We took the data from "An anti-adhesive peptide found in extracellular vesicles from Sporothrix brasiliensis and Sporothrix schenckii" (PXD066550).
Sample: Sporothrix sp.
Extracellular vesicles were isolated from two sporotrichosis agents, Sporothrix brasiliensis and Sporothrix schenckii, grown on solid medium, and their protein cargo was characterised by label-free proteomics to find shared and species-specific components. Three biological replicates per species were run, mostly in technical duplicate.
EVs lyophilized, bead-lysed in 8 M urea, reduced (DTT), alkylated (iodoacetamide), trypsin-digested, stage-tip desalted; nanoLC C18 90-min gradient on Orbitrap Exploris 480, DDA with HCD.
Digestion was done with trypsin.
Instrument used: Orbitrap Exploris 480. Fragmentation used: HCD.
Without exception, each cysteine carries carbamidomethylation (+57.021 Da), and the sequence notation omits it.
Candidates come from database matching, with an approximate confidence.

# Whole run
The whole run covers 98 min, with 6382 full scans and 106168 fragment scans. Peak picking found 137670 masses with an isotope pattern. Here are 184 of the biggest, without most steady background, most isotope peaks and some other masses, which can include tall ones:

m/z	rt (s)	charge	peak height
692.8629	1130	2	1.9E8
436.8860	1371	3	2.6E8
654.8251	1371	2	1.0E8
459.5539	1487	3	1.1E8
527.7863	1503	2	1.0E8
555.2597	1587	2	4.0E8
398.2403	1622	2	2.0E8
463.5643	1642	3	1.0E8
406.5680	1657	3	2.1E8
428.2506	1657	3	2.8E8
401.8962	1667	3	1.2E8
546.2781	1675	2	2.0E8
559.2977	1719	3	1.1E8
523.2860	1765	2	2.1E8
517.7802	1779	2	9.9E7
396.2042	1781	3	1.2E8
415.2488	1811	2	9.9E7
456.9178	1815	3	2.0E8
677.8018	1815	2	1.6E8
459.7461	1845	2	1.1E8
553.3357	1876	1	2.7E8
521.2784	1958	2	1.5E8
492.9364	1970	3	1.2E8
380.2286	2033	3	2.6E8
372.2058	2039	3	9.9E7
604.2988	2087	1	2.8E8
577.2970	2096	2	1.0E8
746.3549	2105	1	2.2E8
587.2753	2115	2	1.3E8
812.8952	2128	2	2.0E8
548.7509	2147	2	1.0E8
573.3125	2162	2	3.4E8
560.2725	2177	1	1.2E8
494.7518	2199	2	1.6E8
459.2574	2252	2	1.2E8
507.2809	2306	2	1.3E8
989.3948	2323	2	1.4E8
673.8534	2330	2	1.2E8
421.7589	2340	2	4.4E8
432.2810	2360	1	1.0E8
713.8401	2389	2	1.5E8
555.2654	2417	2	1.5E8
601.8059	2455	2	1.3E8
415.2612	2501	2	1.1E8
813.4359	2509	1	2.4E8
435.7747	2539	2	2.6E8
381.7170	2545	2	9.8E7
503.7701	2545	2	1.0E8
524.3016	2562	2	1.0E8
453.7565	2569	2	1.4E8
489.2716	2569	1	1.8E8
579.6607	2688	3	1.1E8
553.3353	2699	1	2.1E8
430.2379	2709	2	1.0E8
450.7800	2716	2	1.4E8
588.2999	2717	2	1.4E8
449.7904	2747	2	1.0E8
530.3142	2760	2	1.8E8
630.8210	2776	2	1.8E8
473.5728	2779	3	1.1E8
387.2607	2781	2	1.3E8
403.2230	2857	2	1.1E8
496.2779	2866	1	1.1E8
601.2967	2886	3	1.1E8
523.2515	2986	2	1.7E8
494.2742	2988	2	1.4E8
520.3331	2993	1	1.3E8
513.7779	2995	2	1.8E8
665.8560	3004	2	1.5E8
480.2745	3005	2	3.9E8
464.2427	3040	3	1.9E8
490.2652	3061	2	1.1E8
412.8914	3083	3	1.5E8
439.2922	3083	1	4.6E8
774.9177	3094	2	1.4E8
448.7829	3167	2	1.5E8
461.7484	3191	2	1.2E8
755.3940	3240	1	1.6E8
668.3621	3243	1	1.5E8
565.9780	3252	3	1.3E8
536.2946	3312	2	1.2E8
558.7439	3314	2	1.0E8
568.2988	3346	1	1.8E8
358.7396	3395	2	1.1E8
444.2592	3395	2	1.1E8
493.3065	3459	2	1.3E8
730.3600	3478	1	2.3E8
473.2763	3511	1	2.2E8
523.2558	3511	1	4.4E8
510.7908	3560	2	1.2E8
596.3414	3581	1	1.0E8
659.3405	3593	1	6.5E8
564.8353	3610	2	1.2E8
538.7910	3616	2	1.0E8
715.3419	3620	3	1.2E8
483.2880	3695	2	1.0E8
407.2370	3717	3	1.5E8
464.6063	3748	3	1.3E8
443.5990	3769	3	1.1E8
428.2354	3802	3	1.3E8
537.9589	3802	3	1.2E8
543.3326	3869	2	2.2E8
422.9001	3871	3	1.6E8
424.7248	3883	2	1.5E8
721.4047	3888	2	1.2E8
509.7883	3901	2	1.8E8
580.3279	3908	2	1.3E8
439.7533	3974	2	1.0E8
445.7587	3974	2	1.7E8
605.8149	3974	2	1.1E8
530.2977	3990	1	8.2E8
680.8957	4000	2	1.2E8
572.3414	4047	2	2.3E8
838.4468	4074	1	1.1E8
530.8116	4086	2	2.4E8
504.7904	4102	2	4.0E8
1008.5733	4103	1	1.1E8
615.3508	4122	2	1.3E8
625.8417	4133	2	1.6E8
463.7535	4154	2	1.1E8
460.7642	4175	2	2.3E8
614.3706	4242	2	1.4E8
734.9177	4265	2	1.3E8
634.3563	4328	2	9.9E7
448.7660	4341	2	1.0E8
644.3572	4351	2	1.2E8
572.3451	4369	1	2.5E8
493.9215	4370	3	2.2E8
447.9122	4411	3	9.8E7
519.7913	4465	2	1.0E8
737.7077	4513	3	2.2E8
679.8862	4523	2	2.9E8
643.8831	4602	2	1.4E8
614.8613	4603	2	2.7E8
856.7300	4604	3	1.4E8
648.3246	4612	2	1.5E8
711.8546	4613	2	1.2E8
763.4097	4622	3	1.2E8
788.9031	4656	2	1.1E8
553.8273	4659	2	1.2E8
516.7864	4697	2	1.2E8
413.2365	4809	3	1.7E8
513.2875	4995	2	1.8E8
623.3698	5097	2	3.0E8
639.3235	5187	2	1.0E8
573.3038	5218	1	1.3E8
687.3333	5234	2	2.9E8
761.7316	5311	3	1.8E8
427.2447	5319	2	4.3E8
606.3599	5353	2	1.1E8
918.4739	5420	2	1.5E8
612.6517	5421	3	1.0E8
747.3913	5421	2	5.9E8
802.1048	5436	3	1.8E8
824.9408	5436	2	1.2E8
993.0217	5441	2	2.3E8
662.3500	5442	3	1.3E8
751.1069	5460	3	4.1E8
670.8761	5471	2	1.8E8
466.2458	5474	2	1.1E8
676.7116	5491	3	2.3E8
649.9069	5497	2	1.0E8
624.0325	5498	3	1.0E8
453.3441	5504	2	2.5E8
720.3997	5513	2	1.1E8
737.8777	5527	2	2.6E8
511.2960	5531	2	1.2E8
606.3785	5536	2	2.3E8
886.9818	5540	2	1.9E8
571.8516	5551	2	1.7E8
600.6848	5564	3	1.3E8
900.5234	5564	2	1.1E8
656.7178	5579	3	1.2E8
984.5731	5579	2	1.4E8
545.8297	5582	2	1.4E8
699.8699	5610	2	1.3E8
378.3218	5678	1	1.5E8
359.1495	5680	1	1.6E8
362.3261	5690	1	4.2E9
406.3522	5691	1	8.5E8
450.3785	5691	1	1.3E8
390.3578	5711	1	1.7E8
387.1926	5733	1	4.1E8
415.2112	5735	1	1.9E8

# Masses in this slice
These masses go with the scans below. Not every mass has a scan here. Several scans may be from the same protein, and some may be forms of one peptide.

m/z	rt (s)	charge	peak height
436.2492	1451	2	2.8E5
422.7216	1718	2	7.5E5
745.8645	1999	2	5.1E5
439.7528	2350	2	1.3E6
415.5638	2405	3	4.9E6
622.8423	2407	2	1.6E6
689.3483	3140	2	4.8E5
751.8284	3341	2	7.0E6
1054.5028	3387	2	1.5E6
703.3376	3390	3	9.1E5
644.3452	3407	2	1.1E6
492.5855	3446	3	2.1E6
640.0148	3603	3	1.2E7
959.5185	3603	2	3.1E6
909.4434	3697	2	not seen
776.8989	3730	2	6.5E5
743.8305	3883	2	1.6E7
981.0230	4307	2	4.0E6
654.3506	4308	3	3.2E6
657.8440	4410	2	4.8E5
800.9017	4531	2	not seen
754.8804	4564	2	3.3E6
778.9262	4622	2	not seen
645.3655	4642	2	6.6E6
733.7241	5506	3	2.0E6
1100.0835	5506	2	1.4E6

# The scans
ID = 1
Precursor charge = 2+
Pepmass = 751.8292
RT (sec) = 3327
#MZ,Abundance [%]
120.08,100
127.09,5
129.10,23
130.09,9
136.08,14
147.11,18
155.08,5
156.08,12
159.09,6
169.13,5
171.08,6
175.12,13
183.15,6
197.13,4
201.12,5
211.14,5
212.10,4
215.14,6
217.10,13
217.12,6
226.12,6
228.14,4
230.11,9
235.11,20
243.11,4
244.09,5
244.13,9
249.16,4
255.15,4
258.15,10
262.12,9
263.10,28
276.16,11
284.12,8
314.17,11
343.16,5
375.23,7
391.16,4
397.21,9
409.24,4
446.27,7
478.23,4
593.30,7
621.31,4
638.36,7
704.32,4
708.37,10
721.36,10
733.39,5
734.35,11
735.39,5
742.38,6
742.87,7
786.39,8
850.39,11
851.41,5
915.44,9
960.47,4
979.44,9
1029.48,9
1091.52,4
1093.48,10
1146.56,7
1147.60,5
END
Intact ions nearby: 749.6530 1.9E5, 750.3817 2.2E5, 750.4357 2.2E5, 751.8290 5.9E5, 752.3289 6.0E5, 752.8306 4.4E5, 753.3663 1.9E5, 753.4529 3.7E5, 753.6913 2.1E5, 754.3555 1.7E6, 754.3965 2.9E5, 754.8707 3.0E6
Peak assignments: none made
Peptide call: unknown

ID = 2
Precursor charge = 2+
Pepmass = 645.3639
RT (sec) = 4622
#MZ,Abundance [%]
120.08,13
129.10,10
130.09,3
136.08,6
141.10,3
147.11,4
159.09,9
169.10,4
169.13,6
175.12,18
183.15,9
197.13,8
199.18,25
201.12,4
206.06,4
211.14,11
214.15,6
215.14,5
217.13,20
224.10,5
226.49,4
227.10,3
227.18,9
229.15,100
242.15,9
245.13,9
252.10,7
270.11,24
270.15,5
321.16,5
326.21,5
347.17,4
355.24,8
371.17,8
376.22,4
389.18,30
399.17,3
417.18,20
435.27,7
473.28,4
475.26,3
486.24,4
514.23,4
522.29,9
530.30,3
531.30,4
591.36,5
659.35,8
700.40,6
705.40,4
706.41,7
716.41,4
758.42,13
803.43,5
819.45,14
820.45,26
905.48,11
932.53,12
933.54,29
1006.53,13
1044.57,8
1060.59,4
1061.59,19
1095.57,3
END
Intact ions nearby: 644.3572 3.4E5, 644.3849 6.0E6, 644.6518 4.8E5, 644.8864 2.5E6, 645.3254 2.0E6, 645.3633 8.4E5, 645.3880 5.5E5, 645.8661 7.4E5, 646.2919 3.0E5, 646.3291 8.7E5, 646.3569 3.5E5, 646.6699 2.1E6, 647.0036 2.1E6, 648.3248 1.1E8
Peak assignments:
* 175.12 = y1+ +R
* 530.30 = y4+ +QNI
* 659.35 = y5+ +E
* 758.42 = y6+ +V
* 905.48 = y7+ +F
* 1006.53 = y8+ +T
* 120.08 = imm. F
Peptide call: LGITFVEQNIR 90%
Source protein: Bifunctional phosphoribosylaminoimidazolecarboxamide formyltransferase/IMP cyclohydrolase (ADE17, A0ABP0BM50, Sporothrix eucalyptigena)
Likely also present: LLQINNGVFIR, 2+, precursor 643.88. Ions: b2+ 227.18, b3+ 355.24, y3+ 435.27, y6+ 705.40, y7+ 819.45, y8+ 932.53, y9+ 1060.59

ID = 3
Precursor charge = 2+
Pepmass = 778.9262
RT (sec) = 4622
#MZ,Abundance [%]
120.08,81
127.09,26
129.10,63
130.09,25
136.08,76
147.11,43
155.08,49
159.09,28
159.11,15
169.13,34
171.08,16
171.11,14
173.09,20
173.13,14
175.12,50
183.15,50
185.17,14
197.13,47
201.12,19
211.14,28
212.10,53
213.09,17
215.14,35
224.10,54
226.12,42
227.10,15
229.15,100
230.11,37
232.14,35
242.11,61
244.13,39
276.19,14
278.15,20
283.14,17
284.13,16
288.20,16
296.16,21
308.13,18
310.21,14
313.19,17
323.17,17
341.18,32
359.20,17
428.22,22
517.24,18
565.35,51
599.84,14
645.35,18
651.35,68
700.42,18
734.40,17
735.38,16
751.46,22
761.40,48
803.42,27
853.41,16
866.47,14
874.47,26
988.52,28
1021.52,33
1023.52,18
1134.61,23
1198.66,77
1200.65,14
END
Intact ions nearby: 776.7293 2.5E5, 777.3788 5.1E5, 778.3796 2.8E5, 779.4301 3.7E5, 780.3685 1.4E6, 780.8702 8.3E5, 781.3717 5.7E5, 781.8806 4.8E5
Peak assignments:
* 147.11 = y1+ +K
* 645.35 = y7+
* 803.42 = y9+ +SA
* 874.47 = y10+ +A
* 1021.52 = y11+ +F
* 1134.61 = y12+ +L
* 155.08 = b2+ +GP
* 226.12 = b3+ +A
* 323.17 = b4+ +P
* 129.10 = y1-H2O+
* 130.09 = y1-NH3+
* 229.15 = y2-NH3+
* 127.09 = a2+
* 212.10 = internal ASA-H2O
* 230.11 = internal ASA
* 310.21 = internal PVL
* 120.08 = imm. F
Peptide call: GPAPVLFASAGGDGLVK with an M+1 precursor 90%
Source protein: U3 small nucleolar RNA-associated protein 13 (utp13, A0ABP0C7B2, Sporothrix eucalyptigena)

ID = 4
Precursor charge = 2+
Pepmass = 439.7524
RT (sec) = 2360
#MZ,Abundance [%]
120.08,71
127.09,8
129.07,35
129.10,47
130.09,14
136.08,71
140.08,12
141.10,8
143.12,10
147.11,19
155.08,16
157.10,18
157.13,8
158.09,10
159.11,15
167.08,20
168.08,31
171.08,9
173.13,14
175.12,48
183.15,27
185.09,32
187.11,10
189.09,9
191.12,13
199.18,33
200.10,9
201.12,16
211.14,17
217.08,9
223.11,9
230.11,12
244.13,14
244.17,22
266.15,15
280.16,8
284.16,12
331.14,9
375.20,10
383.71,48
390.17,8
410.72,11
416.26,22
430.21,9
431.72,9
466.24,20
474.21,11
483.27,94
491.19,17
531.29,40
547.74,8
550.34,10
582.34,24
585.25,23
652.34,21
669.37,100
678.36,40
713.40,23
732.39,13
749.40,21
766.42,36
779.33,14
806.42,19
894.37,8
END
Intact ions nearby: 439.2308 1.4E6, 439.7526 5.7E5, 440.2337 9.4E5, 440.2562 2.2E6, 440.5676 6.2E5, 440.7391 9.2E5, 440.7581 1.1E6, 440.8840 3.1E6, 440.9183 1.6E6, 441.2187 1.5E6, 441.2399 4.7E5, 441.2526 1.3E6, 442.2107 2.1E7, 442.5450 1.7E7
Peak assignments: none made
Peptide call: not identified

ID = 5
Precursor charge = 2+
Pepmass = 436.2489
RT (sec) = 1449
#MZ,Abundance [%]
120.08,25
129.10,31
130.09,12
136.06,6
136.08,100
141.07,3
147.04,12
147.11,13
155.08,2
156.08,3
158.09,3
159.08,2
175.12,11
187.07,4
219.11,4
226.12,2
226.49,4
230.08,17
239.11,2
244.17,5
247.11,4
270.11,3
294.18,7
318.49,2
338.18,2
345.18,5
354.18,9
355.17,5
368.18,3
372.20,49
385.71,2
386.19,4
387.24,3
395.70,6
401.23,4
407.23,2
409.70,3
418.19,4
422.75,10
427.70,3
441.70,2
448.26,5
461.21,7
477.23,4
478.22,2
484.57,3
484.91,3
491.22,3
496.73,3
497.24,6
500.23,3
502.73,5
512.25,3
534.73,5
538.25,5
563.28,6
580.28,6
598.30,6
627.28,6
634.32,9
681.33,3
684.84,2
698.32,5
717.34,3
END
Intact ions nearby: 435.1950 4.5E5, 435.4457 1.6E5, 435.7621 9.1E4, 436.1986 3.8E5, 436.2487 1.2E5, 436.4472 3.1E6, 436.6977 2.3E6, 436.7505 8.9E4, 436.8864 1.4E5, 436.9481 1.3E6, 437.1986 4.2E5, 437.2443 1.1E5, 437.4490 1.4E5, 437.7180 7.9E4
Peak assignments: none made
Peptide call: unidentified

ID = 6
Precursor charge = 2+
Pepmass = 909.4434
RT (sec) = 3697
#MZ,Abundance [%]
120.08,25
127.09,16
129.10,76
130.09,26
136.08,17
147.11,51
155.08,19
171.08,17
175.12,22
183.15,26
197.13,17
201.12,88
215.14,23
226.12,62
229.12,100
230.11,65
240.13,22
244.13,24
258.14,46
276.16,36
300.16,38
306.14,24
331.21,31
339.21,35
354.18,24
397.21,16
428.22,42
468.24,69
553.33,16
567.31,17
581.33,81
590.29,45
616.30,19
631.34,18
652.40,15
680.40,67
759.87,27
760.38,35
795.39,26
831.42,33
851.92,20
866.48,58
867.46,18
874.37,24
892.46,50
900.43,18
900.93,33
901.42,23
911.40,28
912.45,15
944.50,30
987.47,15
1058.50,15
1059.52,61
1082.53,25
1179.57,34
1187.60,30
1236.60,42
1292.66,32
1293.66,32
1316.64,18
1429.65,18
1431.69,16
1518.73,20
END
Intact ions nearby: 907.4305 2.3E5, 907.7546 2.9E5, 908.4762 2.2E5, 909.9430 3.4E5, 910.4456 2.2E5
Peak assignments: none made
Peptide call: unidentified

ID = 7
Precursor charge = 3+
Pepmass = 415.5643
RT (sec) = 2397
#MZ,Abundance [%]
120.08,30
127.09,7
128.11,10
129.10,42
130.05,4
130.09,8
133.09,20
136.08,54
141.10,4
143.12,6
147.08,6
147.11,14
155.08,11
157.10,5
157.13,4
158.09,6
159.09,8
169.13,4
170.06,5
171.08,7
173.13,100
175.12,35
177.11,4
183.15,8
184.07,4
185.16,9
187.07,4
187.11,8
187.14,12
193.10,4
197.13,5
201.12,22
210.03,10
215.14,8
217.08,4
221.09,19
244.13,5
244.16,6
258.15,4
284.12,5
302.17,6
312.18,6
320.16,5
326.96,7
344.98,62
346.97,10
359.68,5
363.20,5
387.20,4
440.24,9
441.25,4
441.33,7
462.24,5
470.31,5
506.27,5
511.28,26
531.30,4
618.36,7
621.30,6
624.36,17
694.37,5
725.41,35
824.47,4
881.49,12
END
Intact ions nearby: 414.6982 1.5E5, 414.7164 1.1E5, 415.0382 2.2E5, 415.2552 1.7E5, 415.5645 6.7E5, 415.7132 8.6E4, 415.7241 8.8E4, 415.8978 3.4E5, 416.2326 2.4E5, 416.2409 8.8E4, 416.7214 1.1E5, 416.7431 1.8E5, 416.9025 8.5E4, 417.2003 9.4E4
Peak assignments:
* 175.12 = y1+ +R
* 312.18 = y2+ +H
* 440.24 = y3+ +Q
* 511.28 = y4+ +A
* 624.36 = y5+ +L
* 725.41 = y6+ +T
* 363.20 = y6++
* 824.47 = y7+ +V
* 881.49 = y8+ +G
* 441.25 = y8++
* 201.12 = b2+ +TV
* 158.09 = y1-NH3+
* 173.13 = a2+
* 129.10 = internal GV-CO
* 157.10 = internal GV
* 187.14 = internal TL-CO
* 193.10 = internal YG-CO
* 197.13 = internal TL-H2O
* 215.14 = internal TL
* 221.09 = internal YG
* 258.15 = internal GVT
* 320.16 = internal VYG
* 136.08 = imm. Y
Peptide call: TVYGVTLAQHR 99%
Source protein: a variant or close relative of Bifunctional phosphoribosylaminoimidazolecarboxamide formyltransferase/IMP cyclohydrolase (ADE17, A0ABP0BM50, Sporothrix eucalyptigena)

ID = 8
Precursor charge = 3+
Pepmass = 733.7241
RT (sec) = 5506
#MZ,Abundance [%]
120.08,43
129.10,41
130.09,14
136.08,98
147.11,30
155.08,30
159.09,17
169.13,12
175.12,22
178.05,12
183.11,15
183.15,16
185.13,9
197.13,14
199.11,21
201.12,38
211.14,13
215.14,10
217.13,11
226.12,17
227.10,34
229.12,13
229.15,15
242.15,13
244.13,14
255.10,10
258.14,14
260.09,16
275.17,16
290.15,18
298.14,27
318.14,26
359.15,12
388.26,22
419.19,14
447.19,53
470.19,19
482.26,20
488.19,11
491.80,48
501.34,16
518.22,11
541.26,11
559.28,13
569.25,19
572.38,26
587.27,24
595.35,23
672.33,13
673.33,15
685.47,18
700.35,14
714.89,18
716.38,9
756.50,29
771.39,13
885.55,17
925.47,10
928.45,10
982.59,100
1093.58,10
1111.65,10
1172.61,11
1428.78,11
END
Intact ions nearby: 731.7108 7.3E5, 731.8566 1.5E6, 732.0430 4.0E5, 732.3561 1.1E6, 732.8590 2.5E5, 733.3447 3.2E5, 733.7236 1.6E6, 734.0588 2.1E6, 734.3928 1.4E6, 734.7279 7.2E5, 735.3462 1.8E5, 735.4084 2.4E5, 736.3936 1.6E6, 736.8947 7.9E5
Peak assignments:
* 147.11 = y1+ +K
* 275.17 = y2+ +Q
* 388.26 = y3+ +L
* 501.34 = y4+ +I
* 572.38 = y5+ +A
* 685.47 = y6+ +L
* 756.50 = y7+ +A
* 885.55 = y8+ +E
* 982.59 = y9+ +P
* 491.80 = y9++
* 1111.65 = y10+ +E
* 1428.78 = y13+ +PGY
* 714.89 = y13++
* 229.12 = b2+ +EV
* 488.19 = b5+ +SDG
* 587.27 = b6+ +V
* 700.35 = b7+ +I
* 771.39 = b8+ +A
* 925.47 = b10+ +PG
* 129.10 = y1-H2O+
* 130.09 = y1-NH3+
* 258.14 = y2-NH3+
* 298.14 = b3-H2O+
* 470.19 = b5-H2O+
* 569.25 = b6-H2O+
* 201.12 = a2+
* 559.28 = a6+
* 155.08 = internal PG
* 185.13 = internal IA
* 199.11 = internal EP-CO
* 226.12 = internal APG
* 227.10 = internal EP
* 242.15 = internal LQ
* 260.09 = internal SDG
* 318.14 = internal PGY
* 359.15 = internal VSDG
* 447.19 = internal PGYE
* 482.26 = internal PEALA
* 595.35 = internal PEALAI
* 136.08 = imm. Y
Peptide call: EVSDGVIAPGYEPEALAILQK 99%
Source protein: Bifunctional phosphoribosylaminoimidazolecarboxamide formyltransferase/IMP cyclohydrolase (ADE17, A0ABP0BM50, Sporothrix eucalyptigena)

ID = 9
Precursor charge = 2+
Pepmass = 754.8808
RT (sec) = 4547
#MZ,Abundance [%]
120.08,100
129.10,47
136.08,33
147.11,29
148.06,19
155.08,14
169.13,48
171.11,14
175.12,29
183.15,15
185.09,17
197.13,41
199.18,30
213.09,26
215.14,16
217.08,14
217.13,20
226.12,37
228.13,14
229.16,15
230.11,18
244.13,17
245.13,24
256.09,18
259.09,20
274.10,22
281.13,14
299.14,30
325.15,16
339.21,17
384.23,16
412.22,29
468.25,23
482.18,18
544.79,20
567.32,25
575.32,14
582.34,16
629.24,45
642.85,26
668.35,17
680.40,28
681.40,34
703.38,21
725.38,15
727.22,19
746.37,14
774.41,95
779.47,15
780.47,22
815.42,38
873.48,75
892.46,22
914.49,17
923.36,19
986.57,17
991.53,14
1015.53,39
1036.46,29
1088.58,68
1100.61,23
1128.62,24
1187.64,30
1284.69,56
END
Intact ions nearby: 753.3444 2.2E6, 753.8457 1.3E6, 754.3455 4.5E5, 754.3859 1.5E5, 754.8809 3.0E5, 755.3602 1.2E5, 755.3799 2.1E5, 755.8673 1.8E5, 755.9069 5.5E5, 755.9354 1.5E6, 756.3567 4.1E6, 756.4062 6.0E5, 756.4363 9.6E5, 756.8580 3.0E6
Peak assignments:
* 147.11 = y1+ +K
* 892.46 = y8+
* 991.53 = y9+ +V
* 1088.58 = y10+ +P
* 544.79 = y10++
* 217.08 = b2+ +ES
* 274.10 = b3+ +G
* 129.10 = y1-H2O+
* 256.09 = b3-H2O+
* 746.37 = precursor-NH3++
* 120.08 = imm. F
Peptide call: ESGFPVEDISSITK 90%
Source protein: a variant or close relative of Bifunctional phosphoribosylaminoimidazolecarboxamide formyltransferase/IMP cyclohydrolase (ADE17, A0ABP0BM50, Sporothrix eucalyptigena)

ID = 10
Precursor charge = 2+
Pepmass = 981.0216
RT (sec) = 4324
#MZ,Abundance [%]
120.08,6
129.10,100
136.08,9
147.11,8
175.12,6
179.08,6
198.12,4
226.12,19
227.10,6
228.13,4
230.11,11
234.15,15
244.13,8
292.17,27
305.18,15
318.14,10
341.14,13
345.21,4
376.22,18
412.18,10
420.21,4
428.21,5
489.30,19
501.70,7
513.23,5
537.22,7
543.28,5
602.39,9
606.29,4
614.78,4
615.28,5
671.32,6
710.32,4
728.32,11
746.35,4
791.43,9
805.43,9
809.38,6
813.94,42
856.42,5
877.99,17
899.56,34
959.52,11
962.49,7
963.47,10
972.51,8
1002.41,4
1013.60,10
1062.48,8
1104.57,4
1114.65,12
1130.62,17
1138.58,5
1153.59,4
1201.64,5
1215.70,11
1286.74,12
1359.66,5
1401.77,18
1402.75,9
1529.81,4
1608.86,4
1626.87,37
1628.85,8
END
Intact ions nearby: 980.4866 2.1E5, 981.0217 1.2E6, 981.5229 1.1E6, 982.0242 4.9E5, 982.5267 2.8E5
Peak assignments:
* 147.11 = y1+ +K
* 234.15 = y2+ +S
* 305.18 = y3+ +A
* 376.22 = y4+ +A
* 489.30 = y5+ +L
* 602.39 = y6+ +I
* 899.56 = y9+ +PSL
* 1013.60 = y10+ +N
* 1114.65 = y11+ +T
* 1215.70 = y12+ +T
* 1286.74 = y13+ +A
* 1401.77 = y14+ +D
* 1529.81 = y15+ +Q
* 1626.87 = y16+ +P
* 813.94 = y16++
* 877.99 = y17++ +K
* 746.35 = b6+
* 1062.48 = b9+ +TTN
* 1359.66 = b12+ +PSL
* 129.10 = y1-H2O+
* 1608.86 = y16-H2O+
* 805.43 = y16-NH3++
* 318.14 = b2-NH3+
* 614.78 = b11-H2O++
* 615.28 = b11-NH3++
* 671.32 = b12-H2O++
* 179.08 = a1+
* 972.51 = precursor-NH3++
* 198.12 = internal PQ-CO
* 226.12 = internal PQ
* 230.11 = internal AAS
* 341.14 = internal PQD
* 412.18 = internal PQDA
* 513.23 = internal PQDAT
* 136.08 = imm. Y
Peptide call: [+43.0058]-YKPQDATTNPSLILAASK 85%
Source protein: Transaldolase (TAL1, A0ABP0CAH3, Sporothrix eucalyptigena)

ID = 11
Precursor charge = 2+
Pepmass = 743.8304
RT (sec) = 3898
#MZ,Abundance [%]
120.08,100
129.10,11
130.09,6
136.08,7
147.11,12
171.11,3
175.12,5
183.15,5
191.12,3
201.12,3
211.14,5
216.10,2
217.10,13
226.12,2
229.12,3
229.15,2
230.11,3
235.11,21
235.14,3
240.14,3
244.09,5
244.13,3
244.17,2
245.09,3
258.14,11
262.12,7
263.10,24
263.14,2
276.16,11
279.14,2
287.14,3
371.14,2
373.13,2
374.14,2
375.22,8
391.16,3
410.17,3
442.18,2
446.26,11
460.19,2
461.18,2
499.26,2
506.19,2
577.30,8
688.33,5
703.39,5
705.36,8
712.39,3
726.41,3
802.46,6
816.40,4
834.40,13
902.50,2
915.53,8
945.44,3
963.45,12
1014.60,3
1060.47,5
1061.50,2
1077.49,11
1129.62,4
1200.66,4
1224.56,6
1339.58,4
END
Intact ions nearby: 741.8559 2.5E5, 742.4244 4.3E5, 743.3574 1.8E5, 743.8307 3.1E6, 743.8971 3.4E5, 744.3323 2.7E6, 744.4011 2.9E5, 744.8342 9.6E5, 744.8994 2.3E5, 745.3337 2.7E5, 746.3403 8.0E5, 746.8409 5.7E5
Peak assignments: none made
Peptide call: unidentified

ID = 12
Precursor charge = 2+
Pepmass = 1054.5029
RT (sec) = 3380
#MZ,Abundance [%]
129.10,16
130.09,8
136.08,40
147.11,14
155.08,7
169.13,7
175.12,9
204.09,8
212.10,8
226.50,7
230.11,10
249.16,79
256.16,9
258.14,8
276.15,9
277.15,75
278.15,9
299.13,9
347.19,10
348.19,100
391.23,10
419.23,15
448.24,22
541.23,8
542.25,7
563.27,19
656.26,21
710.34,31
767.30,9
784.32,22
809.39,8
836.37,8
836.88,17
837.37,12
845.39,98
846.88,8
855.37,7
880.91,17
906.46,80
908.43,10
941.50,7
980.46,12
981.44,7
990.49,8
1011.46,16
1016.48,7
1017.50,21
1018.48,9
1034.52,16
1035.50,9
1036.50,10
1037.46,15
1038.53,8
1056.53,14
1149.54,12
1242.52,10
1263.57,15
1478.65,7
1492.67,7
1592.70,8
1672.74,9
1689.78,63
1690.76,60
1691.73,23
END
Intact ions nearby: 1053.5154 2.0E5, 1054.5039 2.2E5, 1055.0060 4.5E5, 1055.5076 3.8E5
Peak assignments:
* 147.11 = y1+ +K
* 276.15 = y2+ +E
* 347.19 = y3+ +A
* 448.24 = y4+ +T
* 563.27 = y5+ +D
* 710.34 = y6+ +F
* 906.46 = y8+ +PV
* 1034.52 = y9+ +Q
* 1149.54 = y10+ +D
* 1263.57 = y11+ +N
* 1592.70 = y15+
* 1689.78 = y16+ +P
* 845.39 = y16++
* 880.91 = y17++ +A
* 277.15 = b2+ +YI
* 348.19 = b3+ +A
* 419.23 = b4+ +A
* 129.10 = y1-H2O+
* 130.09 = y1-NH3+
* 258.14 = y2-H2O+
* 1017.50 = y9-NH3+
* 1672.74 = y16-NH3+
* 836.88 = y16-NH3++
* 249.16 = a2+
* 391.23 = a4+
* 155.08 = internal PG
* 212.10 = internal PGG
* 256.16 = internal IAA
* 299.13 = internal PGGS
* 136.08 = imm. Y
Peptide call: YIAAPGGSQNDQPVFDTAEK 99%
Source protein: Bifunctional phosphoribosylaminoimidazolecarboxamide formyltransferase/IMP cyclohydrolase (ADE17, A0ABP0BM50, Sporothrix eucalyptigena)

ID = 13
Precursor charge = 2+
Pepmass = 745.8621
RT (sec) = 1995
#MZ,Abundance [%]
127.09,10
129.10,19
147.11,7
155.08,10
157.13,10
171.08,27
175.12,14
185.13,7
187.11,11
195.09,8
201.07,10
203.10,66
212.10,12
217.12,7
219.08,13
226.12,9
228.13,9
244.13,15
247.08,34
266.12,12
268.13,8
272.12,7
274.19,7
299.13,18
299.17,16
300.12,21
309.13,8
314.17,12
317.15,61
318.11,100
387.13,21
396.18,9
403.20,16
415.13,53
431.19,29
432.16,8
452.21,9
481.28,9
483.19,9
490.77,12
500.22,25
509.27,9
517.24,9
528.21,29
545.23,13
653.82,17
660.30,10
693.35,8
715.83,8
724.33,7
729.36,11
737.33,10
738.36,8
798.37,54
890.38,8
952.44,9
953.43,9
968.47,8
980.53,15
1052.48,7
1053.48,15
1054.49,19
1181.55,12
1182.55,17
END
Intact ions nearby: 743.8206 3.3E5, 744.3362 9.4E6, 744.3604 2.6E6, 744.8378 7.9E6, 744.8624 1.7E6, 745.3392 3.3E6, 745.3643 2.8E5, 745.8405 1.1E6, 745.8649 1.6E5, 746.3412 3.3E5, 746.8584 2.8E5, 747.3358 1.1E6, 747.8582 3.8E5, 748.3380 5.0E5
Peak assignments: none made
Peptide call: not identified

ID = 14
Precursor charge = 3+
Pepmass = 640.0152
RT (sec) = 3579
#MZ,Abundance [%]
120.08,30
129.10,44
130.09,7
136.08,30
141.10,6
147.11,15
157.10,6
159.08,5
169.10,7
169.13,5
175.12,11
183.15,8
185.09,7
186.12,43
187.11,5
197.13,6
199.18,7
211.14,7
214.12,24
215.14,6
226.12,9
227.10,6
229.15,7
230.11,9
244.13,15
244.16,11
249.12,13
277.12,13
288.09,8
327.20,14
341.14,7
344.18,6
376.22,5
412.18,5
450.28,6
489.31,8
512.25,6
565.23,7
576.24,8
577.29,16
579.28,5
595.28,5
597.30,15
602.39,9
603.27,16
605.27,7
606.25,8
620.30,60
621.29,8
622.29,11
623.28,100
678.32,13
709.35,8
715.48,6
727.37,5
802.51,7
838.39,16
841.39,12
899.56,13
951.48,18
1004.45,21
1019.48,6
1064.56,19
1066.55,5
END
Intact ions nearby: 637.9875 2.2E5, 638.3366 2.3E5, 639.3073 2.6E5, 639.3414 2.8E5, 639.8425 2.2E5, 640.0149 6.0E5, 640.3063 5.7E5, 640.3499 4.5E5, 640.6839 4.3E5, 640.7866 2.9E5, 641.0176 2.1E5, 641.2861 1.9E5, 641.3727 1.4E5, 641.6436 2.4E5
Compared with scan 10, this peptide measures about 43.00 Da lighter. Recurring here: scan 10's y1+, y4+, y5+, y6+ and y9+. Shifted by that mass: that scan's b9+ to 1019.48.
Peak assignments:
* 147.11 = y1+ +K
* 376.22 = y4+ +AAS
* 489.31 = y5+ +L
* 602.39 = y6+ +I
* 715.48 = y7+ +L
* 802.51 = y8+ +S
* 899.56 = y9+ +P
* 450.28 = y9++
* 1019.48 = b9+
* 129.10 = y1-H2O+
* 130.09 = y1-NH3+
* 136.08 = imm. Y
Peptide call: YKPQDATTNPSLILAASK 90%
Source protein: Transaldolase (TAL1, A0ABP0CAH3, Sporothrix eucalyptigena)

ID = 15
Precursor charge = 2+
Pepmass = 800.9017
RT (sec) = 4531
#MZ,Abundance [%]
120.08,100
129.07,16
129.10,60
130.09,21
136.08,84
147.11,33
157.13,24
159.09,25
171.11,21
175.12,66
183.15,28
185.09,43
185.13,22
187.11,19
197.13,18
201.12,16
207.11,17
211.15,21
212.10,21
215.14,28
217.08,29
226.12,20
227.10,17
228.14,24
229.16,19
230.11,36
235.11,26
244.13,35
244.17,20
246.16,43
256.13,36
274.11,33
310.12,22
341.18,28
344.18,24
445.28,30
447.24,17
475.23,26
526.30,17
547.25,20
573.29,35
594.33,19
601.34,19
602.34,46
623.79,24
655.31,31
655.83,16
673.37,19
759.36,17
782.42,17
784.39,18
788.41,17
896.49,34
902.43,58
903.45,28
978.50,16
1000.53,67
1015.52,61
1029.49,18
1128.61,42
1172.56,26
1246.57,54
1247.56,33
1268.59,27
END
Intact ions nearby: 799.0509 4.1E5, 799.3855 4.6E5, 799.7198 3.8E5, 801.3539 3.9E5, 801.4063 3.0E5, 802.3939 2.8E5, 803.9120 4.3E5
Peak assignments:
* 175.12 = y1+ +R
* 547.25 = y4+ +EQD
* 902.43 = y7+ +NQI
* 1015.52 = y8+ +L
* 1128.61 = y9+ +L
* 217.08 = b2+ +SE
* 274.11 = b3+ +G
* 655.83 = y11-NH3++
Peptide call: SEGAQLLNQIEQDR 90%
Source protein: BRO domain-containing protein 1 (BRO1_1, A0ABP0BM97, Sporothrix eucalyptigena)

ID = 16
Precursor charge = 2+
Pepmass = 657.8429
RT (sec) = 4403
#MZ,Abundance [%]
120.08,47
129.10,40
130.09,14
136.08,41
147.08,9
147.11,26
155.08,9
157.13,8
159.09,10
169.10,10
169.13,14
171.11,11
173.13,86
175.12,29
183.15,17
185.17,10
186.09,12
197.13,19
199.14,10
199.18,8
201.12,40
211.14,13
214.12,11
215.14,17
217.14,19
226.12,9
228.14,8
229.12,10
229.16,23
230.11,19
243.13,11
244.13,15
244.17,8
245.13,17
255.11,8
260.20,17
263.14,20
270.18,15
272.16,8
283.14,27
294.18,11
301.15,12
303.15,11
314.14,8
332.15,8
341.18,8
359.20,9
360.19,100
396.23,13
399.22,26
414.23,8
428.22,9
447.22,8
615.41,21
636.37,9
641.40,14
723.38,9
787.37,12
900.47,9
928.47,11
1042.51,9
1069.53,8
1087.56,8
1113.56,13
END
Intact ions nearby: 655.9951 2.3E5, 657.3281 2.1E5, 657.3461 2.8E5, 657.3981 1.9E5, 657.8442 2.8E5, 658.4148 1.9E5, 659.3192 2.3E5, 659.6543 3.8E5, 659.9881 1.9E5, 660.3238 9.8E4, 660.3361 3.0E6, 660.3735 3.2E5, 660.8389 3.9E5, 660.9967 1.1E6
Peak assignments:
* 147.11 = y1+ +K
* 294.18 = y2+ +F
* 636.37 = y5+ +TQL
* 928.47 = y7+ +YE
* 1042.51 = y8+ +N
* 1113.56 = y9+ +A
* 201.12 = b2+ +SI
* 272.16 = b3+ +A
* 129.10 = y1-H2O+
* 130.09 = y1-NH3+
* 173.13 = a2+
* 244.17 = a3+
* 120.08 = imm. F
* 136.08 = imm. Y
Peptide call: SIANYETQLFK with an M+1 precursor 99%
Source protein: BRO domain-containing protein 1 (BRO1_1, A0ABP0BM97, Sporothrix eucalyptigena)

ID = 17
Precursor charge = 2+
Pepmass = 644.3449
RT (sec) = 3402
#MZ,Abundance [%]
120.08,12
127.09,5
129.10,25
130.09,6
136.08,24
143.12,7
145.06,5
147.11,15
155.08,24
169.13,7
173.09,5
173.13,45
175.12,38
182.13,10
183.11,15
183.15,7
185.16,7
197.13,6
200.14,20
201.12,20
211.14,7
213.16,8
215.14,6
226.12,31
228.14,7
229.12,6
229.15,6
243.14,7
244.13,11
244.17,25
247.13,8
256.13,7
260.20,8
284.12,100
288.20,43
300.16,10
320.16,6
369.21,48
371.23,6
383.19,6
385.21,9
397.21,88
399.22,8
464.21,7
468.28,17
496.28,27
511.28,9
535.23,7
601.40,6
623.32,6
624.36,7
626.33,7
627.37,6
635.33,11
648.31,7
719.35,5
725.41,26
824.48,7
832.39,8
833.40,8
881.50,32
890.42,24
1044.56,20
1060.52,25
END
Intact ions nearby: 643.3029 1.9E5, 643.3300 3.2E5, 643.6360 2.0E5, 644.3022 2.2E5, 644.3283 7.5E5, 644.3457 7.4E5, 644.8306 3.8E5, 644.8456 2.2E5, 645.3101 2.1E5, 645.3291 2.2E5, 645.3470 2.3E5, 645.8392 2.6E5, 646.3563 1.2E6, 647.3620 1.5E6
Against scan 7, the neutral mass is about 43.00 Da heavier. The peaks in common include scan 7's y1+, y4+, y5+, y6+, y7+ and y8+. Shifted by that mass: that scan's b2+ to 244.13.
Peak assignments:
* 175.12 = y1+ +R
* 511.28 = y4+ +AQH
* 624.36 = y5+ +L
* 725.41 = y6+ +T
* 824.48 = y7+ +V
* 881.50 = y8+ +G
* 1044.56 = y9+ +Y
* 145.06 = b1+ +[+43.0058]-T
* 244.13 = b2+ +V
* 464.21 = b4+ +YG
* 226.12 = b2-H2O+
* 635.33 = precursor-H2O++
* 371.23 = internal GVTL
* 136.08 = imm. Y
Peptide call: [+43.0058]-TVYGVTLAQHR 85%
Source protein: a variant or close relative of Bifunctional phosphoribosylaminoimidazolecarboxamide formyltransferase/IMP cyclohydrolase (ADE17, A0ABP0BM50, Sporothrix eucalyptigena)

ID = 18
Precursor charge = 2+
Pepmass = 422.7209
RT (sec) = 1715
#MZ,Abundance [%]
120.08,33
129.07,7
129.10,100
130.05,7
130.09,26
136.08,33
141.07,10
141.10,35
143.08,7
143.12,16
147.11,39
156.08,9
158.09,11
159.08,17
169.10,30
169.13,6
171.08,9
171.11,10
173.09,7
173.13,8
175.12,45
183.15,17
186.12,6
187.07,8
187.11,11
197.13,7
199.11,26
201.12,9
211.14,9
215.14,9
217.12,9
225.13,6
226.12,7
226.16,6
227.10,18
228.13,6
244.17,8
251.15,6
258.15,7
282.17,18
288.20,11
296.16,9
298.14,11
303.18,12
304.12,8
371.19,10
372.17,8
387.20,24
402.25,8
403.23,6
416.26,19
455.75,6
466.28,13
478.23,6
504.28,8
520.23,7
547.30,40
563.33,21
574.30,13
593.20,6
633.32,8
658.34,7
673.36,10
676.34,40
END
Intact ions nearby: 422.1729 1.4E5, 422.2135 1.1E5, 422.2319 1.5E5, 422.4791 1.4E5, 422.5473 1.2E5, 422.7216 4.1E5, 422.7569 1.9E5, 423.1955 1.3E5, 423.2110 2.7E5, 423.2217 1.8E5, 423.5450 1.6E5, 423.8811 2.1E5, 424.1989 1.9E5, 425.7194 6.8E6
Peak assignments:
* 175.12 = y1+ +R
* 303.18 = y3+ +AG
* 416.26 = y4+ +L
* 547.30 = y5+ +M
* 676.34 = y6+ +E
* 387.20 = y7++ +P
* 169.10 = b2+ +AP
* 298.14 = b3+ +E
* 158.09 = y1-NH3+
* 658.34 = y6-H2O+
* 141.10 = a2+
Peptide call: APEMLAGR 99%
Source protein: Bifunctional phosphoribosylaminoimidazolecarboxamide formyltransferase/IMP cyclohydrolase (ADE17, A0ABP0BM50, Sporothrix eucalyptigena)

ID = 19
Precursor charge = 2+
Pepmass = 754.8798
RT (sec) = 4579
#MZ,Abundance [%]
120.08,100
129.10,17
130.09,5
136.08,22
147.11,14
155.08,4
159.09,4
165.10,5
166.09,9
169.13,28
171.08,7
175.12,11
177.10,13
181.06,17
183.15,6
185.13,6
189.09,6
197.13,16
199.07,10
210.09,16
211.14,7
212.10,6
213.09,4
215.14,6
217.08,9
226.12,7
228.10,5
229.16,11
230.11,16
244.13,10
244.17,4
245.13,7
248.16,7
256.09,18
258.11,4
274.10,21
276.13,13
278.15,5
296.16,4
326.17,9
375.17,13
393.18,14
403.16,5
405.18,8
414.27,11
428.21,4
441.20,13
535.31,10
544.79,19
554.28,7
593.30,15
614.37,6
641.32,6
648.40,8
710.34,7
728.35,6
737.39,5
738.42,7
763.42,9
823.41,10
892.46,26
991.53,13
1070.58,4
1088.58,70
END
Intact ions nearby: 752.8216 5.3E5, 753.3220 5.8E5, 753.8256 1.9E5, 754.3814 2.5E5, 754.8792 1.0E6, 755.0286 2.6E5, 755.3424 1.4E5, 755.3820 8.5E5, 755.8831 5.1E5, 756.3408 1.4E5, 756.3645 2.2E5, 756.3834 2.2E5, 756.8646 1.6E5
Same precursor as scan 9. Shared peaks include scan 9's b2+, b3+, y1+, y8+, y9+, y10+ and y10++.
Peak assignments:
* 147.11 = y1+ +K
* 248.16 = y2+ +T
* 535.31 = y5+ +SSI
* 648.40 = y6+ +I
* 763.42 = y7+ +D
* 892.46 = y8+ +E
* 991.53 = y9+ +V
* 1088.58 = y10+ +P
* 544.79 = y10++
* 217.08 = b2+ +ES
* 274.10 = b3+ +G
* 129.10 = y1-H2O+
* 130.09 = y1-NH3+
* 1070.58 = y10-H2O+
* 199.07 = b2-H2O+
* 256.09 = b3-H2O+
* 403.16 = b4-H2O+
* 189.09 = a2+
* 169.13 = internal PV-CO
* 197.13 = internal PV
* 215.14 = internal IT
* 245.13 = internal FP
* 326.17 = internal PVE
* 441.20 = internal PVED
* 554.28 = internal PVEDI
* 641.32 = internal PVEDIS
* 120.08 = imm. F
Peptide call: ESGFPVEDISSITK 99%
Source protein: a variant or close relative of Bifunctional phosphoribosylaminoimidazolecarboxamide formyltransferase/IMP cyclohydrolase (ADE17, A0ABP0BM50, Sporothrix eucalyptigena)

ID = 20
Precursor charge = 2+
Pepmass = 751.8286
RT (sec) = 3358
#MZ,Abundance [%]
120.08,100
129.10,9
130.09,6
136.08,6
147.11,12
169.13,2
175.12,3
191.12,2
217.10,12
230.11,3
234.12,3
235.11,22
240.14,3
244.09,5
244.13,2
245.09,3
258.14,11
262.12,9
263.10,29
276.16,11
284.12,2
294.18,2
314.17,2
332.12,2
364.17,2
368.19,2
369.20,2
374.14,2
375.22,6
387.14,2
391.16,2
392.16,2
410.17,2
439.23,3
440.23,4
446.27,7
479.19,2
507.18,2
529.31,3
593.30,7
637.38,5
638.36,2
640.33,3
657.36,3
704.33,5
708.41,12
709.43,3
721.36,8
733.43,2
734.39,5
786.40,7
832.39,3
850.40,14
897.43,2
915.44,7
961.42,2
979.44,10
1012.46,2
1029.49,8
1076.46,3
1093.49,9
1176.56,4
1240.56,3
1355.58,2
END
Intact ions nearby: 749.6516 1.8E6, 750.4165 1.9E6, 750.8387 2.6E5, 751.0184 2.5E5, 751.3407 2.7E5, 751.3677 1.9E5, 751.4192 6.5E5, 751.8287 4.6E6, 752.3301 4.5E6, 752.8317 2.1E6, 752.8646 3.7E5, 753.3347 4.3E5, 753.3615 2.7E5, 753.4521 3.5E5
Peak assignments: none made
Peptide call: unidentified

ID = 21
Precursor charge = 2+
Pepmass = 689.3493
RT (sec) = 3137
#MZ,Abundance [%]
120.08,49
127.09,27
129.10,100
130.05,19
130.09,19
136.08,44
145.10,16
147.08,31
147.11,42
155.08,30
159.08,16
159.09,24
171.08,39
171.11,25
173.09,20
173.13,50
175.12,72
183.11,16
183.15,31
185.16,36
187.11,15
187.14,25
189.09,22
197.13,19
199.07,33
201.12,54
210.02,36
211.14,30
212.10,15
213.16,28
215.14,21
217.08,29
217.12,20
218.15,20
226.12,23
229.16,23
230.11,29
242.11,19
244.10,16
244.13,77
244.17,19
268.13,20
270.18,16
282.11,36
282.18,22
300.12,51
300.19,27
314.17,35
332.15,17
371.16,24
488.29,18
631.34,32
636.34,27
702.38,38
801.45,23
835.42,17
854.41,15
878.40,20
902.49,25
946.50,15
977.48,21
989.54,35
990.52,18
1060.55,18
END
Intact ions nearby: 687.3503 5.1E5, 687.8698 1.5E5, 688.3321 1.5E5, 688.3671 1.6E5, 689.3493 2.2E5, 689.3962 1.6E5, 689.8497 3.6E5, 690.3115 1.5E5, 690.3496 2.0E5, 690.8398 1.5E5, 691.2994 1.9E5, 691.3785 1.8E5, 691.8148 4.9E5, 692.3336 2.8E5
Peak assignments:
* 147.11 = y1+ +K
* 218.15 = y2+ +A
* 631.34 = y7+
* 702.38 = y8+ +A
* 801.45 = y9+ +V
* 902.49 = y10+ +T
* 989.54 = y11+ +S
* 1060.55 = y12+ +A
* 217.08 = b2+ +DT
* 129.10 = y1-H2O+
* 130.09 = y1-NH3+
* 201.12 = y2-NH3+
* 199.07 = b2-H2O+
* 300.12 = b3-H2O+
* 371.16 = b4-H2O+
* 189.09 = a2+
Peptide call: DTTASTVAAAAEAAK 99%
Source protein: U3 small nucleolar RNA-associated protein 13 (utp13, A0ABP0C7B2, Sporothrix eucalyptigena)

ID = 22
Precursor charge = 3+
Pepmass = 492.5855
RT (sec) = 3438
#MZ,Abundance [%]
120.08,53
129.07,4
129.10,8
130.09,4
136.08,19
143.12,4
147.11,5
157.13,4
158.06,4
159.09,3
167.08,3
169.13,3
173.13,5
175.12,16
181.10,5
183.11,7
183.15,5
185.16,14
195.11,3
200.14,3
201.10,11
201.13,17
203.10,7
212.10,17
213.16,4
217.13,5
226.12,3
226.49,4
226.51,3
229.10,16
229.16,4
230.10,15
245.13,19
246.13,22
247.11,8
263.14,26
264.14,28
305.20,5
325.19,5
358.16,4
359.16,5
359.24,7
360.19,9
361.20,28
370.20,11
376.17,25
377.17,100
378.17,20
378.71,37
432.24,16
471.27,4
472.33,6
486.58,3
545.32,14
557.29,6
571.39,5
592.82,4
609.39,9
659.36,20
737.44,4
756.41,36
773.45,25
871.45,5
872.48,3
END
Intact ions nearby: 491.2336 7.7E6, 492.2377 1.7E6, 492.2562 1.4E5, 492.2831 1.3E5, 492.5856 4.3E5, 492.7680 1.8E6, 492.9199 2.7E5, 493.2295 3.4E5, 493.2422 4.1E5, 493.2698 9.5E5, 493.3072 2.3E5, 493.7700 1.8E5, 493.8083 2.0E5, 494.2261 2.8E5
Peak assignments:
* 175.12 = y1+ +R
* 359.24 = y3+ +AL
* 472.33 = y4+ +L
* 609.39 = y5+ +H
* 305.20 = y5++
* 737.44 = y6+ +Q
* 471.27 = y8++ +GF
* 557.29 = y10++ +GD
* 592.82 = y11++ +A
* 486.58 = precursor-H2O+++
* 120.08 = imm. F
* 136.08 = imm. Y
Peptide call: QYAGDGFQHLALR 99%
Source protein: Bifunctional phosphoribosylaminoimidazolecarboxamide formyltransferase/IMP cyclohydrolase (ADE17, A0ABP0BM50, Sporothrix eucalyptigena)

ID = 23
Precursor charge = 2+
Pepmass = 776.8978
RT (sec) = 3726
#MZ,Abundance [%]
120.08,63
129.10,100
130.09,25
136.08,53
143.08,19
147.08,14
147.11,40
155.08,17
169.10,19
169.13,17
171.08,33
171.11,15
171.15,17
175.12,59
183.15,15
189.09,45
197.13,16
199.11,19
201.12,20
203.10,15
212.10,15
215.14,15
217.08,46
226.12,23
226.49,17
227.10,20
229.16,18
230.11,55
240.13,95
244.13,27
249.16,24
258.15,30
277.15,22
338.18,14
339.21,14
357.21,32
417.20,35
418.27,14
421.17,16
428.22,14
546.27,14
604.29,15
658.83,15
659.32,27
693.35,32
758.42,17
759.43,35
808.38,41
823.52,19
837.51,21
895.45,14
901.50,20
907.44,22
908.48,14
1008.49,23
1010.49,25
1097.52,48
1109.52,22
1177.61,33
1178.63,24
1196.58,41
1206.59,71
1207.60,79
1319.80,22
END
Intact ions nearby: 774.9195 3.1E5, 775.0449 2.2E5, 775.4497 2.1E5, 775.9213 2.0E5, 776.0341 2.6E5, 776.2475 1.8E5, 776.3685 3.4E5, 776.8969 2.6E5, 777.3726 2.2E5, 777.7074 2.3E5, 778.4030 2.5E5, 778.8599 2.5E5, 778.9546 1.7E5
Peak assignments:
* 147.11 = y1+ +K
* 418.27 = y4+ +SIA
* 895.45 = y9+
* 1010.49 = y10+ +D
* 1097.52 = y11+ +S
* 1196.58 = y12+ +V
* 258.15 = b3+ +GTV
* 357.21 = b4+ +V
* 129.10 = y1-H2O+
* 130.09 = y1-NH3+
* 201.12 = y2-NH3+
* 240.13 = b3-H2O+
* 339.21 = b4-H2O+
* 421.17 = internal DFAS
* 120.08 = imm. F
Peptide call: GTVVVSDSGDFASIAK 90%
Source protein: Transaldolase (TAL1, A0ABP0CAH3, Sporothrix eucalyptigena)

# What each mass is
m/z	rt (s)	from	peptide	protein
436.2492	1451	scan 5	unknown	-
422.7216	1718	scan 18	APEMLAGR	ADE17
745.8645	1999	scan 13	unknown	-
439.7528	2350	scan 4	unknown	-
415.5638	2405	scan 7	TVYGVTLAQHR	a variant or close relative of ADE17
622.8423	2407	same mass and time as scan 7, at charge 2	TVYGVTLAQHR	a variant or close relative of ADE17
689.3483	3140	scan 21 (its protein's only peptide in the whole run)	DTTASTVAAAAEAAK	utp13 (rests on one peptide)
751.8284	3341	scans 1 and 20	unknown	-
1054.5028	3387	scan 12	YIAAPGGSQNDQPVFDTAEK	ADE17
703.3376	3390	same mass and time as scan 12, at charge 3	YIAAPGGSQNDQPVFDTAEK	ADE17
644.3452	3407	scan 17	[+43.0058]-TVYGVTLAQHR	a variant or close relative of ADE17
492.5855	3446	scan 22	QYAGDGFQHLALR	ADE17
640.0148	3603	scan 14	YKPQDATTNPSLILAASK	TAL1
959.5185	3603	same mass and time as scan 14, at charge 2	YKPQDATTNPSLILAASK	TAL1
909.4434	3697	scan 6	unknown	-
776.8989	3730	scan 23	GTVVVSDSGDFASIAK	TAL1
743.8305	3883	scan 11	unknown	-
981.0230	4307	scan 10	[+43.0058]-YKPQDATTNPSLILAASK	TAL1
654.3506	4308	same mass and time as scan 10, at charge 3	[+43.0058]-YKPQDATTNPSLILAASK	TAL1
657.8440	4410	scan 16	SIANYETQLFK with an M+1 precursor	BRO domain-containing protein 1 (A0ABP0BM97)
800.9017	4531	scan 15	SEGAQLLNQIEQDR	BRO domain-containing protein 1 (A0ABP0BM97)
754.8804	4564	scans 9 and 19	ESGFPVEDISSITK	a variant or close relative of ADE17
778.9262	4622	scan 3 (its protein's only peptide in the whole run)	GPAPVLFASAGGDGLVK with an M+1 precursor	utp13 (rests on one peptide)
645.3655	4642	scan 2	LGITFVEQNIR	ADE17
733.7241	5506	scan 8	EVSDGVIAPGYEPEALAILQK	ADE17
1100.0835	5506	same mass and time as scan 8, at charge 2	EVSDGVIAPGYEPEALAILQK	ADE17

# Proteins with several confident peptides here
- Scans 2, 7, 8, 9, 12, 17, 18, 19 and 22: 7 peptides of Bifunctional phosphoribosylaminoimidazolecarboxamide formyltransferase/IMP cyclohydrolase (ADE17, A0ABP0BM50, Sporothrix eucalyptigena) or of its close relatives.
- Scans 3 and 21: 2 peptides of U3 small nucleolar RNA-associated protein 13 (utp13, A0ABP0C7B2, Sporothrix eucalyptigena). These scans cover residues 714-730 and 780-794 of its 983 residues.
- Scans 10, 14 and 23: 2 peptides of Transaldolase (TAL1, A0ABP0CAH3, Sporothrix eucalyptigena). These scans cover residues 12-45 of its 324 residues.
- Scans 15 and 16: 2 peptides of BRO domain-containing protein 1 (BRO1_1, A0ABP0BM97, Sporothrix eucalyptigena). These scans cover residues 635-645 and 750-763 of its 1026 residues.